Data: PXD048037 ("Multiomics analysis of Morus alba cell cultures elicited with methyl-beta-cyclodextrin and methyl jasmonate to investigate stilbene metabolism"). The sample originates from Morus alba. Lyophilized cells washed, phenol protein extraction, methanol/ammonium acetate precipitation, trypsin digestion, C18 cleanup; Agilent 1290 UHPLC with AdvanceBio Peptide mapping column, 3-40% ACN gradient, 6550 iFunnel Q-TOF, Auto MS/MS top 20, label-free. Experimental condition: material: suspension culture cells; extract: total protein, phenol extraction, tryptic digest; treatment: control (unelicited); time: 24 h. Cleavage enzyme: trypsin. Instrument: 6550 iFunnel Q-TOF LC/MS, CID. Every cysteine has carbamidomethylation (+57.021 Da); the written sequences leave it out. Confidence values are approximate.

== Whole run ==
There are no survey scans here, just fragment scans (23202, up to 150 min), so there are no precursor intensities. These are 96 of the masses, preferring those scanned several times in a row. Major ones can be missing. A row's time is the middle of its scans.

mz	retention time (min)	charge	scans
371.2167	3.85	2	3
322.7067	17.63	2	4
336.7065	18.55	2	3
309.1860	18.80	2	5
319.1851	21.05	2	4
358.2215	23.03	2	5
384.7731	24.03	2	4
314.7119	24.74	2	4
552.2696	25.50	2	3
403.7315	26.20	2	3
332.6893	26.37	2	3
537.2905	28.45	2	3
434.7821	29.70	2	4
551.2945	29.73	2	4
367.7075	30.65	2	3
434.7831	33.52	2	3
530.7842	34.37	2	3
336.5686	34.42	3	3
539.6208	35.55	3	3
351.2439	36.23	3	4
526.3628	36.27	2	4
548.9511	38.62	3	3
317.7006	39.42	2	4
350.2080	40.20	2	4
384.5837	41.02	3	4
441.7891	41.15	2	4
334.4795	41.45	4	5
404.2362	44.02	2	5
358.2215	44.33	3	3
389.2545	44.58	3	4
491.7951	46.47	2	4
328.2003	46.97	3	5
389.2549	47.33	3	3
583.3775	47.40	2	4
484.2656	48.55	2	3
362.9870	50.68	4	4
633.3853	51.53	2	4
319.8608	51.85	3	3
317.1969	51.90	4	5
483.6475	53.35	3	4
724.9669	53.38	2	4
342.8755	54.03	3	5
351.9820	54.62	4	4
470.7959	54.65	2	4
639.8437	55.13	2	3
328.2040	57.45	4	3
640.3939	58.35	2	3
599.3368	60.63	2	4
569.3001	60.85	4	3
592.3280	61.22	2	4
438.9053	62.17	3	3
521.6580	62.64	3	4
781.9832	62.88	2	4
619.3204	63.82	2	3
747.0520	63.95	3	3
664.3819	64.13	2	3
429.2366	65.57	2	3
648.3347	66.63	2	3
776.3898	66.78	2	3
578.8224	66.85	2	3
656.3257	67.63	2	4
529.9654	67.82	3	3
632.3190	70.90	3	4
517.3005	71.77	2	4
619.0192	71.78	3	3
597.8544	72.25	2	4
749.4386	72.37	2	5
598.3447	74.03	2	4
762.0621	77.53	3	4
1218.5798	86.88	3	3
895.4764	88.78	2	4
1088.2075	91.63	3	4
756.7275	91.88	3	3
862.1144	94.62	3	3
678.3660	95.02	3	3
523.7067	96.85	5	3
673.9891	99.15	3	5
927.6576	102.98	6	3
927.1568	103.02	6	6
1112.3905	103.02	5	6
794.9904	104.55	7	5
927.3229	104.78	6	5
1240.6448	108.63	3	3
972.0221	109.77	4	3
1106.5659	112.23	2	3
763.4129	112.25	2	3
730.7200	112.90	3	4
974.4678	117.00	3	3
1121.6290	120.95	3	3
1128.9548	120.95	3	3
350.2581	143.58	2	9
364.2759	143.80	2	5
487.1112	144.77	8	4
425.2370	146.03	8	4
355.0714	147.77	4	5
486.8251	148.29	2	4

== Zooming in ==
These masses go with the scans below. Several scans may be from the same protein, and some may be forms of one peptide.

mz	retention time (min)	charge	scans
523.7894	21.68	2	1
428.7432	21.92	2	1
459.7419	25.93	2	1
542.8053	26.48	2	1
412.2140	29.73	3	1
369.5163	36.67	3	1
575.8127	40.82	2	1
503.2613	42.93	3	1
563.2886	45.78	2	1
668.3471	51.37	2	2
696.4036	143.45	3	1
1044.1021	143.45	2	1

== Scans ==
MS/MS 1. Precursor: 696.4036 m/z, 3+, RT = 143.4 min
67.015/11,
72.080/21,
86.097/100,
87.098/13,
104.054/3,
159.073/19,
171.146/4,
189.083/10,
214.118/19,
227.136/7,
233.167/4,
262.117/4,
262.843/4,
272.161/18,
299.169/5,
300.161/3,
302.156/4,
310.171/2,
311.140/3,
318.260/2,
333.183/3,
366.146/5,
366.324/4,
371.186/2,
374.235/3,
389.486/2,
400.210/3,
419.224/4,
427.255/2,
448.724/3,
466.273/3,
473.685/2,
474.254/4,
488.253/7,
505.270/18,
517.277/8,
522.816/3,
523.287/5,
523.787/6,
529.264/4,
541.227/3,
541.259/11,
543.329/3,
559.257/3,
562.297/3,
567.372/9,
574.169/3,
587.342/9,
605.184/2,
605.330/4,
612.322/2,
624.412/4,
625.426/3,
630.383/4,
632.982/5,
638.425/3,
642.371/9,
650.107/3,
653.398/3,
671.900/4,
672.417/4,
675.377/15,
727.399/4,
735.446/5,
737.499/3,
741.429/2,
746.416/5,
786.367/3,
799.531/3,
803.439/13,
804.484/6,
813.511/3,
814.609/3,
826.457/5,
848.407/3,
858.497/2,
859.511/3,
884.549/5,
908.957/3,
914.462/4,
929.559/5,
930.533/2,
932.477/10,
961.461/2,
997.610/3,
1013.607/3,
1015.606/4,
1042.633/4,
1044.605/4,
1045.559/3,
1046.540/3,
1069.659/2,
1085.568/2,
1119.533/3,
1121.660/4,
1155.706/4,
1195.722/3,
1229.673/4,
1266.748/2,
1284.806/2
Annotated peaks:
mz,ion
374.235,y3
505.270,y4
675.377,y6
746.416,y7
803.439,y8
932.477,y9
1045.559,y10
523.287,y10 2+
1229.673,y12
671.900,y13 2+
159.073,b2
272.161,b3
419.224,b4
858.497,b9
929.559,b10
1042.633,b11
1155.706,b12
488.253,y4-NH3
914.462,y9-H2O
826.457,y17-NH3 2+
727.399,b8-H2O
1266.748,b13-H2O
214.118,internal GGV
262.117,internal FGG
299.169,internal GAGI
371.186,internal IEGA
427.255,internal ALIE
72.080,immonium V
86.097,immonium L/I
104.054,immonium M
523.787,y10 2+ M+1
Suggested sequence: SALFGGVLLALIEGAGIMLNK (prob. 99%)
From: Mitochondrial import inner membrane translocase subunit TIM17-2 (L484_006999, W9SV38, Morus notabilis)

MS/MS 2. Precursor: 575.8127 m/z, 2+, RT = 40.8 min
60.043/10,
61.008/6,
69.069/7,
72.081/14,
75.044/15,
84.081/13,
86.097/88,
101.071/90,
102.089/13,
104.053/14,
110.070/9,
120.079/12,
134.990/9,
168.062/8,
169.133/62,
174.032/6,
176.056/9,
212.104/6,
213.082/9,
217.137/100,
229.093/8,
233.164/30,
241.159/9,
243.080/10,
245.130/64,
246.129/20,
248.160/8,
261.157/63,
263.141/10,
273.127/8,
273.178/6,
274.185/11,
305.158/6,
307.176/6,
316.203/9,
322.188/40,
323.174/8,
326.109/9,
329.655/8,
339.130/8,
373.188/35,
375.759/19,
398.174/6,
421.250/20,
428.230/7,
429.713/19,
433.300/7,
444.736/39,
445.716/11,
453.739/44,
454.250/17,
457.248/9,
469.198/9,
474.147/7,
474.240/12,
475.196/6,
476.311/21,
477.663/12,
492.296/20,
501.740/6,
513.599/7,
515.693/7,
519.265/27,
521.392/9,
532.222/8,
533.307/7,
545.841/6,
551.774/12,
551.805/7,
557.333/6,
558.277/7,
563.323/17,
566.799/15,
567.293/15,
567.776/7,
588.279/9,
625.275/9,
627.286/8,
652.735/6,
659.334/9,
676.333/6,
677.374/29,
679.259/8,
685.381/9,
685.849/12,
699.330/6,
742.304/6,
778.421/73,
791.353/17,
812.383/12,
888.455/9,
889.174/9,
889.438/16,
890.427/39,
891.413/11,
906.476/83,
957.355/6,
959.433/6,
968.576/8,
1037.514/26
Annotated peaks:
mz,ion
322.188,y2
421.250,y3
492.296,y4
563.323,y5
677.374,y6
778.421,y7
906.476,y8
453.739,y8 2+
1037.514,y9
519.265,y9 2+
245.130,b2
373.188,b3
474.240,b4
588.279,b5
305.158,y2-NH3
888.455,y8-H2O
889.438,y8-NH3
444.736,y8-H2O 2+
812.383,b8-NH3
217.137,a2
566.799,precursor-H2O 2+
567.293,precursor-NH3 2+
475.196,internal MQTN
72.081,immonium V
86.097,immonium L/I
101.071,immonium Q
104.053,immonium M
120.079,immonium F
Suggested sequence: IMQTNAAVFR (prob. 90%)
From: Succinate dehydrogenase [ubiquinone] flavoprotein subunit, mitochondrial (L484_026826, W9SD93, Morus notabilis)

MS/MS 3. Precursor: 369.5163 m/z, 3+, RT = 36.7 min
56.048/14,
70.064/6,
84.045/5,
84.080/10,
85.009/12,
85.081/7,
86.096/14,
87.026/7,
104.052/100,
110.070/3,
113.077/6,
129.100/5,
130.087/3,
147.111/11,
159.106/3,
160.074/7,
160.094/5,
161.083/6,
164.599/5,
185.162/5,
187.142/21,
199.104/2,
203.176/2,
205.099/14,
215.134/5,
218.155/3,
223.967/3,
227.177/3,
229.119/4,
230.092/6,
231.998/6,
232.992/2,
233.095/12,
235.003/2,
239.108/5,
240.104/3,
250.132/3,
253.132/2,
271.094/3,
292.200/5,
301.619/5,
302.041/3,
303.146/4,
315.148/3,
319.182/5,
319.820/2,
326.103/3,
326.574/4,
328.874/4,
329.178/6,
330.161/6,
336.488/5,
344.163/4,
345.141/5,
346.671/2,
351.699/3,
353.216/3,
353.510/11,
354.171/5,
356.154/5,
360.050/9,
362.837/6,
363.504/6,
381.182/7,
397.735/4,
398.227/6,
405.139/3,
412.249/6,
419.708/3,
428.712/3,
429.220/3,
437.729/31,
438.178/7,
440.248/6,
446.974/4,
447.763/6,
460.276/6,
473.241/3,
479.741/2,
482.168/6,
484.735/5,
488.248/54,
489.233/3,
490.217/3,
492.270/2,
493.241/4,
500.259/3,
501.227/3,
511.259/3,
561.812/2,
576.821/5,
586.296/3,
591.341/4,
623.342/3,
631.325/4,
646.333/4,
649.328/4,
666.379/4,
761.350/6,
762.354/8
Annotated peaks:
mz,ion
147.111,y1
250.132,y4 2+
646.333,y5
761.350,y6
381.182,y6 2+
437.729,y7 2+
488.248,y8 2+
233.095,b2
130.087,y1-NH3
428.712,y7-H2O 2+
429.220,y7-NH3 2+
479.741,y8-NH3 2+
205.099,a2
363.504,precursor-H2O 3+
229.119,internal LD
84.080,immonium K-NH3
86.096,immonium L/I
104.052,immonium M
110.070,immonium H
Suggested sequence: MTLDFHTNK (prob. 99%)
From: 40S ribosomal protein S17-4 (L484_027227, W9S189, Morus notabilis)

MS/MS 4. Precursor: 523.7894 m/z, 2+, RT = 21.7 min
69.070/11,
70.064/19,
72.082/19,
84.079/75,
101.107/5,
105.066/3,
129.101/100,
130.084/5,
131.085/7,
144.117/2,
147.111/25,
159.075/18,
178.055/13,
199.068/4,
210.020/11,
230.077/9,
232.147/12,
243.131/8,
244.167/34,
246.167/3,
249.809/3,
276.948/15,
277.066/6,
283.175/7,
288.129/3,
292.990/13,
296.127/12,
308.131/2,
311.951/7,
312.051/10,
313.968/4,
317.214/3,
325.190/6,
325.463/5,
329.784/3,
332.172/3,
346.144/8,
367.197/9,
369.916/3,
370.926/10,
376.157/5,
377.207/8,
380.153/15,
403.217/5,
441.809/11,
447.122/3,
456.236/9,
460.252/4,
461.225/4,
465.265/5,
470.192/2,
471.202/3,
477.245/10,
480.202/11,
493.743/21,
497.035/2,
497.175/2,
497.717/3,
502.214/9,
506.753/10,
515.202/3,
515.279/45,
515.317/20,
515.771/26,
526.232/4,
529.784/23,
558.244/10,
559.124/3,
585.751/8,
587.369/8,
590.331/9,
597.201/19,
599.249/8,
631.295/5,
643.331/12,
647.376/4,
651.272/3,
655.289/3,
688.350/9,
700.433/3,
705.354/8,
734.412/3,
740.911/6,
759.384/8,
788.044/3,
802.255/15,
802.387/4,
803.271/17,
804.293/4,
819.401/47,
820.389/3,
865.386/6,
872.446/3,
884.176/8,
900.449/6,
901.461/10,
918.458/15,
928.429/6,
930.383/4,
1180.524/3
Annotated peaks:
mz,ion
147.111,y1
317.214,y3
477.245,y4
590.331,y5
705.354,y6
819.401,y7
918.458,y8
900.449,b8
129.101,y1-H2O
130.084,y1-NH3
802.387,y7-NH3
325.190,b3-NH3
101.107,a1
515.279,precursor-NH3 2+
72.082,immonium V
84.079,immonium K-NH3
Suggested sequence: KVNDLCGIK (prob. 99%)
From: 26S protease regulatory subunit 7 (L484_017980, W9R261, Morus notabilis)

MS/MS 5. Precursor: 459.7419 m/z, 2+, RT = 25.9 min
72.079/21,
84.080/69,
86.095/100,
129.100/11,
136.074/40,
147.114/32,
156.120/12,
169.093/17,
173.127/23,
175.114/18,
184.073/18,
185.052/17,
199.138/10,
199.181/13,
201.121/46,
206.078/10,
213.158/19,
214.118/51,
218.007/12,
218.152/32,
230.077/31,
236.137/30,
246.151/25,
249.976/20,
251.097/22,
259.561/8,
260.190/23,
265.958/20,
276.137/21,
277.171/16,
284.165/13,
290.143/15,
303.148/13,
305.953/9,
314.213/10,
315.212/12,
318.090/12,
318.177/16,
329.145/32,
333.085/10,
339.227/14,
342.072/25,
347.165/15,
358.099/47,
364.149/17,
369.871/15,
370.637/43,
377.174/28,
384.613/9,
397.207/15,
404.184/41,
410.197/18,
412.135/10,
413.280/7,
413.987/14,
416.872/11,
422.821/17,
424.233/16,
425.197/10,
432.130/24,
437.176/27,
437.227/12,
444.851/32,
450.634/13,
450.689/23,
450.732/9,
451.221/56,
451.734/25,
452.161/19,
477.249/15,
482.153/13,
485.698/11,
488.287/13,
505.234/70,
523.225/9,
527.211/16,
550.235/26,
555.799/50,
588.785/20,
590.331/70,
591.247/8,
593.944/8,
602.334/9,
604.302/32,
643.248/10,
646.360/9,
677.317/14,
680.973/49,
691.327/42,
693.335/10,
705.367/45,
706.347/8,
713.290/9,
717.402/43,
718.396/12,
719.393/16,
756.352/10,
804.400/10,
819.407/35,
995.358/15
Against scan 4, this peptide measures about 128.10 Da lighter. Shared peaks include scan 4's y1, y4, y5, y6 and y7.
Annotated peaks:
mz,ion
147.114,y1
477.249,y4
590.331,y5
705.367,y6
819.407,y7
214.118,b2
329.145,b3
425.197,b4-NH3
450.732,precursor-H2O 2+
451.221,precursor-NH3 2+
72.079,immonium V
84.080,immonium K-NH3
86.095,immonium L/I
Suggested sequence: VNDLCGIK (prob. 98%)
From: 26S protease regulatory subunit 7 (L484_017980, W9R261, Morus notabilis)

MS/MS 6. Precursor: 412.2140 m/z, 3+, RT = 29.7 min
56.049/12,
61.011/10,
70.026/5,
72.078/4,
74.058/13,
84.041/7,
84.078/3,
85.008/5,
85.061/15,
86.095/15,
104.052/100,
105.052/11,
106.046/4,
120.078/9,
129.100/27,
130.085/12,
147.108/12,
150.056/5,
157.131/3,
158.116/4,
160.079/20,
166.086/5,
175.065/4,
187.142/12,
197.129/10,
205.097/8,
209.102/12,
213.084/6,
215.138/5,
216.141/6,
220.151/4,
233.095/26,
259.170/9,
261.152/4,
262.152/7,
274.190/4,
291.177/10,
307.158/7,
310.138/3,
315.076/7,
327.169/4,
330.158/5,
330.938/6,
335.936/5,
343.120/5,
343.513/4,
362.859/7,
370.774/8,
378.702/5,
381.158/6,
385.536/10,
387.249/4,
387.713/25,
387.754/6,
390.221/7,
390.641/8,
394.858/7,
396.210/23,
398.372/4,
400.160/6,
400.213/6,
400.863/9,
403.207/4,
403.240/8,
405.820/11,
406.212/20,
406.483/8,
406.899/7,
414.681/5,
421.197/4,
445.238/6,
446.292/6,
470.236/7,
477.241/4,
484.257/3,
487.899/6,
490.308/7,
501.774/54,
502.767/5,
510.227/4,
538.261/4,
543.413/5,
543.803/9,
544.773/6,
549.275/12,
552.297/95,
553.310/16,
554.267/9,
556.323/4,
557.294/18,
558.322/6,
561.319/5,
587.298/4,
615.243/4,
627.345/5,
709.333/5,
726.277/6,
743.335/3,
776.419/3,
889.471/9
Compared with scan 3, this peptide measures about 128.09 Da heavier. Recurring here: that scan's b2. Moved by the same mass, divided by the ion's charge: scan 3's y6 2+ to 445.238 (y7 2+ here), y7 2+ to 501.774 (y8 2+ here), y8 2+ to 552.297 (y9 2+ here).
Annotated peaks:
mz,ion
490.308,y4
627.345,y5
387.713,y6 2+
445.238,y7 2+
501.774,y8 2+
552.297,y9 2+
233.095,b2
544.773,b9 2+
130.085,y1-NH3
414.681,b7-H2O 2+
205.097,a2
406.212,precursor-H2O 3+
400.160,internal DFH
86.095,immonium L/I
104.052,immonium M
120.078,immonium F
Suggested sequence: MTLDFHTNKK (prob. 99%)
From: 40S ribosomal protein S17-4 (L484_027227, W9S189, Morus notabilis)

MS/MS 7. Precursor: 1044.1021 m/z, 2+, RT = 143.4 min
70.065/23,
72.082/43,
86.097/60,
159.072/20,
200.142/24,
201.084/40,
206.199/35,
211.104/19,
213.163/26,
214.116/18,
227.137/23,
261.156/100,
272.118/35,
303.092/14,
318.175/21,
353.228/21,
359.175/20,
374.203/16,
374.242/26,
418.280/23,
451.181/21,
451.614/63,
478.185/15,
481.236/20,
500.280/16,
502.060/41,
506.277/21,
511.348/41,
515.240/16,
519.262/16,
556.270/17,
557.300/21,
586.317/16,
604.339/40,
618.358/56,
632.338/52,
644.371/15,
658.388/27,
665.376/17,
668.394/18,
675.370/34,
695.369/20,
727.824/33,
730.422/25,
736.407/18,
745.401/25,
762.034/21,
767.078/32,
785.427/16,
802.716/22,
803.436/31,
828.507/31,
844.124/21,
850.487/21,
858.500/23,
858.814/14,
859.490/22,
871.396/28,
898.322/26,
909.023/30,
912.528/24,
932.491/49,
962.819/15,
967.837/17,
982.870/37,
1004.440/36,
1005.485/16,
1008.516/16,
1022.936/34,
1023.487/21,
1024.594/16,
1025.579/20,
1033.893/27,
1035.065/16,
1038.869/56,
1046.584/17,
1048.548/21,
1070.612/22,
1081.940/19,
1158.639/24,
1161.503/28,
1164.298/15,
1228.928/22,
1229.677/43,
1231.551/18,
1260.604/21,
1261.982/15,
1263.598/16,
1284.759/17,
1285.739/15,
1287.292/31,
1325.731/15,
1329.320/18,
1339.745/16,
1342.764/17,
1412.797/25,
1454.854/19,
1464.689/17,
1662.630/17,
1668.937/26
Same neutral mass as scan 1, at another charge and at about the same time. Recurring here: that scan's b2, b9, y3, y6, y8, y9 and y12.
Annotated peaks:
mz,ion
261.156,y2
374.242,y3
618.358,y5
675.370,y6
803.436,y8
932.491,y9
1158.639,y11
1229.677,y12
1342.764,y13
1668.937,y17
159.072,b2
632.338,b7
858.500,b9
1284.759,b13
1412.797,b15
1325.731,y13-NH3
1024.594,b11-H2O
604.339,a7
1035.065,precursor-H2O 2+
214.116,internal GGV
72.082,immonium V
86.097,immonium L/I
Suggested sequence: SALFGGVLLALIEGAGIMLNK (prob. 99%)
From: Mitochondrial import inner membrane translocase subunit TIM17-2 (L484_006999, W9SV38, Morus notabilis)

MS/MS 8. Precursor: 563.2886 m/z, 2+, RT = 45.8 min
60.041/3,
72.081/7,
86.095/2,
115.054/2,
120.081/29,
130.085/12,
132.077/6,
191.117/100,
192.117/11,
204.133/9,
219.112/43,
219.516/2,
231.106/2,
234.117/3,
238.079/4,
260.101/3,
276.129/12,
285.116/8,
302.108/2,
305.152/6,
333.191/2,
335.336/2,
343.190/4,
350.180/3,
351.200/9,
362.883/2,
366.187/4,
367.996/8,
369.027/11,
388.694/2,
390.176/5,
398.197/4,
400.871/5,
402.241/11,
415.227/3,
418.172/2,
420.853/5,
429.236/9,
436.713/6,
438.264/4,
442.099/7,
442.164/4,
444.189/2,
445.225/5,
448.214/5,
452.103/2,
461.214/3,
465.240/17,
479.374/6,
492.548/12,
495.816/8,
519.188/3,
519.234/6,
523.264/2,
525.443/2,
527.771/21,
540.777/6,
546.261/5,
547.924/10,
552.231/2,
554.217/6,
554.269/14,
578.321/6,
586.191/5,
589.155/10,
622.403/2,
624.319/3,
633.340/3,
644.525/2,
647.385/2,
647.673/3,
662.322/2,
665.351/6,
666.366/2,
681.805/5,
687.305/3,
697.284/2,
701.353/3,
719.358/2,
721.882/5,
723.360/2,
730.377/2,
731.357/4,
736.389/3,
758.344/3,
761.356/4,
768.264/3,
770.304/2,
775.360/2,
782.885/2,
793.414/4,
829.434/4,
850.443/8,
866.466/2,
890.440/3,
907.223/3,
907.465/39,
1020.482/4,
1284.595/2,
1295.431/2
Annotated peaks:
mz,ion
204.133,y2
351.200,y3
465.240,y4
578.321,y5
665.351,y6
333.191,y6 2+
793.414,y7
850.443,y8
907.465,y9
527.771,y10 2+
219.112,b2
276.129,b3
461.214,b5
775.360,b8
130.085,y1-NH3
448.214,y4-NH3
388.694,y7-NH3 2+
890.440,y9-NH3
445.225,y9-H2O 2+
444.189,b5-NH3
758.344,b8-NH3
191.117,a2
554.269,precursor-H2O 2+
390.176,internal FGGQ
86.095,immonium L/I
120.081,immonium F
Suggested sequence: AFGGQSLNFGK (prob. 99%)
From: Succinate dehydrogenase [ubiquinone] flavoprotein subunit, mitochondrial (L484_026826, W9SD93, Morus notabilis)

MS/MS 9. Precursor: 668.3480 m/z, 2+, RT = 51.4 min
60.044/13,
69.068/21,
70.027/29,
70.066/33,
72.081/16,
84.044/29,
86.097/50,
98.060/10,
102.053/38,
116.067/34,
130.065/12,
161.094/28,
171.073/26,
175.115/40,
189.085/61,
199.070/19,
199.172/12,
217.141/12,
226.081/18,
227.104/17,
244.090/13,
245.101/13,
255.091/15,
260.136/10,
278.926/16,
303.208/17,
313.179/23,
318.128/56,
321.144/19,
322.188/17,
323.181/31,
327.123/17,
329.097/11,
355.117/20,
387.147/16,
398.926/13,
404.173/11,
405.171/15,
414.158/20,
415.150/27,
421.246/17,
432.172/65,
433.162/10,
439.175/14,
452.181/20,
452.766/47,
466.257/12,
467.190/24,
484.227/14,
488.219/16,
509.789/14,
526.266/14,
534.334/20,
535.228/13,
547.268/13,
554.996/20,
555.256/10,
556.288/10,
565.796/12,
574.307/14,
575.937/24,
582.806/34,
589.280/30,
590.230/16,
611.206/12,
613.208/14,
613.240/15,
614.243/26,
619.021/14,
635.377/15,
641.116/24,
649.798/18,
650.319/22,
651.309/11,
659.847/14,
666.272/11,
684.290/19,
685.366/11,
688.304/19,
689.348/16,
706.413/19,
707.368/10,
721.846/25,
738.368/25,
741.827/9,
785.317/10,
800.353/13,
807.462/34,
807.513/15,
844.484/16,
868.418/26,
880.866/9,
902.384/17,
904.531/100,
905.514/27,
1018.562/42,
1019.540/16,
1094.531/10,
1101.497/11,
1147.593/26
Annotated peaks:
mz,ion
175.115,y1
322.188,y2
421.246,y3
534.334,y4
635.377,y5
706.413,y6
807.462,y7
904.531,y8
452.766,y8 2+
1018.562,y9
509.789,y9 2+
1147.593,y10
574.307,y10 2+
189.085,b2
318.128,b3
432.172,b4
565.796,y10-NH3 2+
171.073,b2-H2O
414.158,b4-H2O
415.150,b4-NH3
613.240,b6-NH3
684.290,b7-NH3
785.317,b8-NH3
60.044,a1
161.094,a2
404.173,a4
659.847,precursor-NH3 2+
70.066,immonium P
72.081,immonium V
84.044,immonium E-H2O
86.097,immonium L/I
Suggested sequence: STENPTATIVFR (prob. 99%)
From: Subtilisin-like protease (L484_008170, W9SXT6, Morus notabilis)

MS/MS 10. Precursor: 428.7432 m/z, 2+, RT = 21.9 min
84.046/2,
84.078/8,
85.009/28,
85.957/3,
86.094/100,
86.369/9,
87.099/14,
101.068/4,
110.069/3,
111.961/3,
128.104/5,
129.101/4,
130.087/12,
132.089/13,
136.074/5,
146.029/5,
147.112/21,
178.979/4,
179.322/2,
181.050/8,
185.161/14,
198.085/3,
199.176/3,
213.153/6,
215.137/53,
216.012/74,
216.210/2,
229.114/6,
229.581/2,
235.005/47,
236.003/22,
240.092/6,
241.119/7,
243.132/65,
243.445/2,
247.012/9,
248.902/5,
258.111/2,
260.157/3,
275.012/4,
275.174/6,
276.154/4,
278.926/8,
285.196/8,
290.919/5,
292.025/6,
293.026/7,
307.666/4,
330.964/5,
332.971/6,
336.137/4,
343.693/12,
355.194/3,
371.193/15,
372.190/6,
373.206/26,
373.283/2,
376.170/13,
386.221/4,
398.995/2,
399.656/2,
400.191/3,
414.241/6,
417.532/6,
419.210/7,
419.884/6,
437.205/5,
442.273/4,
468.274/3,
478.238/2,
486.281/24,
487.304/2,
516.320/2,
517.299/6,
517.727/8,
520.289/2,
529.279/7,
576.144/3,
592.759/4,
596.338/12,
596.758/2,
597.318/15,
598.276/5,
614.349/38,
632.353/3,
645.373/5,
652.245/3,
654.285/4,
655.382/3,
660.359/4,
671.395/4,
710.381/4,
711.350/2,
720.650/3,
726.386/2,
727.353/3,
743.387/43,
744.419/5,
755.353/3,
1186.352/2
Annotated peaks:
mz,ion
147.112,y1
276.154,y2
373.206,y3
614.349,y5
743.387,y6
243.132,b2
371.193,b3
129.101,y1-H2O
130.087,y1-NH3
355.194,y3-H2O
468.274,y4-H2O
596.338,y5-H2O
597.318,y5-NH3
215.137,a2
86.094,immonium L/I
87.099,immonium L/I M+1
Suggested sequence: LEQLPEK (prob. 99%)
From: 10 kDa chaperonin (L484_008030, W9QU16, Morus notabilis)

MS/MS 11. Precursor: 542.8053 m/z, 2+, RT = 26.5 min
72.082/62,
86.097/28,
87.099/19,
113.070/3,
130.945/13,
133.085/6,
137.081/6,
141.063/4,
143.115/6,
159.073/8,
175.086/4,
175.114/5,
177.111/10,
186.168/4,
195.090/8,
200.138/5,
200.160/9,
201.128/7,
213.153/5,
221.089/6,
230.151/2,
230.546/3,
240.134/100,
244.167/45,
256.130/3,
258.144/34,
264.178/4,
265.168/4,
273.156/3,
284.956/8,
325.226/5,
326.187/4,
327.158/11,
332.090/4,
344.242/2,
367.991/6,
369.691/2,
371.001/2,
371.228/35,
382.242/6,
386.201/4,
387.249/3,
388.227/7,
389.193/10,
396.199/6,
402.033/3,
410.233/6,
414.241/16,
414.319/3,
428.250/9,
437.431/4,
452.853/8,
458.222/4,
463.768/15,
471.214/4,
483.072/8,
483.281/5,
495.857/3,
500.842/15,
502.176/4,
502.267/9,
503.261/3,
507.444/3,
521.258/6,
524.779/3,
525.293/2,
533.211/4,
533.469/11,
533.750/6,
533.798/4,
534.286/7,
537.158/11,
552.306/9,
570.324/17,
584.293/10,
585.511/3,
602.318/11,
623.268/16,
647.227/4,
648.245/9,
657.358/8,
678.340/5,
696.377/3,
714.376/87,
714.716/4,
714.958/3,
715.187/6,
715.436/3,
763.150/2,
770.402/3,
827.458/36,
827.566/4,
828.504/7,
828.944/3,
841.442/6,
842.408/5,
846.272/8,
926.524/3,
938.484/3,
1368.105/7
Annotated peaks:
mz,ion
244.167,y2
570.324,y6
657.358,y7
714.376,y8
827.458,y9
414.241,y9 2+
926.524,y10
463.768,y10 2+
258.144,b3
371.228,b4
428.250,b5
602.318,b7
770.402,b9
841.442,b10
938.484,b11
552.306,y6-H2O
696.377,y8-H2O
240.134,b3-H2O
410.233,b5-H2O
584.293,b7-H2O
230.151,a3
533.798,precursor-H2O 2+
534.286,precursor-NH3 2+
256.130,internal SPA
72.082,immonium V
86.097,immonium L/I
Suggested sequence: GTVIGSSPAAPK (prob. 99%)
From: Subtilisin-like protease (L484_008170, W9SXT6, Morus notabilis)

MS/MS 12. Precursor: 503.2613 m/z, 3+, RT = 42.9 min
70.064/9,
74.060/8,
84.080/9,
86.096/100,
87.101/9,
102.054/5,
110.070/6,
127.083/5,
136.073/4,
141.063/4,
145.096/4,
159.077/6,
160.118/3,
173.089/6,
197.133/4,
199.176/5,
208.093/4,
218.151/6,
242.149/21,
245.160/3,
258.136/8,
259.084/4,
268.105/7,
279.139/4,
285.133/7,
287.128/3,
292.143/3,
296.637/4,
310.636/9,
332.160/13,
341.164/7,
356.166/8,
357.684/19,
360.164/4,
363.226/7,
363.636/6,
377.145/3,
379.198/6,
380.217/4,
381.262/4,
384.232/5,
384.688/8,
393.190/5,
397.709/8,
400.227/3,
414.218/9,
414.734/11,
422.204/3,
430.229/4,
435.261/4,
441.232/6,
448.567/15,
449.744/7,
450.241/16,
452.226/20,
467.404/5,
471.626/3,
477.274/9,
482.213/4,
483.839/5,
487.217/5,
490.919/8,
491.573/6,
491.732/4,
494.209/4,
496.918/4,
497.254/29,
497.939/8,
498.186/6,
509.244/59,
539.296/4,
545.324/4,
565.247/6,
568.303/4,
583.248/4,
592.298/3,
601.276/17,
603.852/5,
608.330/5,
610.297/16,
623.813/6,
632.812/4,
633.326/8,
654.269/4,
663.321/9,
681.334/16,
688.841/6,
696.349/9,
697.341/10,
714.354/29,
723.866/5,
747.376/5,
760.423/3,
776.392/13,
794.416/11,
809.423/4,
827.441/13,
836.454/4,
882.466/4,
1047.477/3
Annotated peaks:
mz,ion
452.226,y4
509.244,y5
610.297,y6
681.334,y7
341.164,y7 2+
794.416,y8
397.709,y8 2+
285.133,b2
356.166,b3
601.276,b6
714.354,b7
357.684,b7 2+
827.441,b8
414.218,b8 2+
449.744,b9 2+
663.321,y7-H2O
332.160,y7-H2O 2+
776.392,y8-H2O
539.296,y11-H2O 2+
482.213,b5-H2O
696.349,b7-H2O
809.423,b8-H2O
497.254,precursor-H2O 3+
159.077,internal TG
74.060,immonium T
86.096,immonium L/I
110.070,immonium H
136.073,immonium Y
87.101,immonium L/I M+1
Suggested sequence: FHAGSTILATGGYGR (prob. 99%)
From: Succinate dehydrogenase [ubiquinone] flavoprotein subunit, mitochondrial (L484_026826, W9SD93, Morus notabilis)

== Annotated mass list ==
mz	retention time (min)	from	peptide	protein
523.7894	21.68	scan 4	KVNDLCGIK	26S protease regulatory subunit 7 (W9R261)
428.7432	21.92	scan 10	LEQLPEK	10 kDa chaperonin (W9QU16)
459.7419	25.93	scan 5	VNDLCGIK	26S protease regulatory subunit 7 (W9R261)
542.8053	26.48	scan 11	GTVIGSSPAAPK	Subtilisin-like protease (W9SXT6)
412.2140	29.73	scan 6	MTLDFHTNKK	40S ribosomal protein S17-4 (W9S189)
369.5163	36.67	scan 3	MTLDFHTNK	40S ribosomal protein S17-4 (W9S189)
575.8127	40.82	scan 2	IMQTNAAVFR	Succinate dehydrogenase [ubiquinone] flavoprotein subunit, mitochondrial (W9SD93)
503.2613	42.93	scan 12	FHAGSTILATGGYGR	Succinate dehydrogenase [ubiquinone] flavoprotein subunit, mitochondrial (W9SD93)
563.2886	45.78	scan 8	AFGGQSLNFGK	Succinate dehydrogenase [ubiquinone] flavoprotein subunit, mitochondrial (W9SD93)
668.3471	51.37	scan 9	STENPTATIVFR	Subtilisin-like protease (W9SXT6)
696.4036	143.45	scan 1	SALFGGVLLALIEGAGIMLNK	Mitochondrial import inner membrane translocase subunit TIM17-2 (W9SV38)
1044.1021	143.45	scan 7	SALFGGVLLALIEGAGIMLNK	Mitochondrial import inner membrane translocase subunit TIM17-2 (W9SV38)

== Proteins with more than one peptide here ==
- Scans 2, 8 and 12: 3 peptides of Succinate dehydrogenase [ubiquinone] flavoprotein subunit, mitochondrial (L484_026826, W9SD93, Morus notabilis). These scans cover residues 166-176, 242-256 and 501-510 of its 627 residues.
- Scans 3 and 6: 2 peptides of 40S ribosomal protein S17-4 (L484_027227, W9S189, Morus notabilis). These scans cover residues 24-33 of its 174 residues.
- Scans 4 and 5: 2 peptides of 26S protease regulatory subunit 7 (L484_017980, W9R261, Morus notabilis). These scans cover residues 51-59 of its 426 residues.
- Scans 9 and 11: 2 peptides of Subtilisin-like protease (L484_008170, W9SXT6, Morus notabilis). These scans cover residues 515-538 of its 826 residues.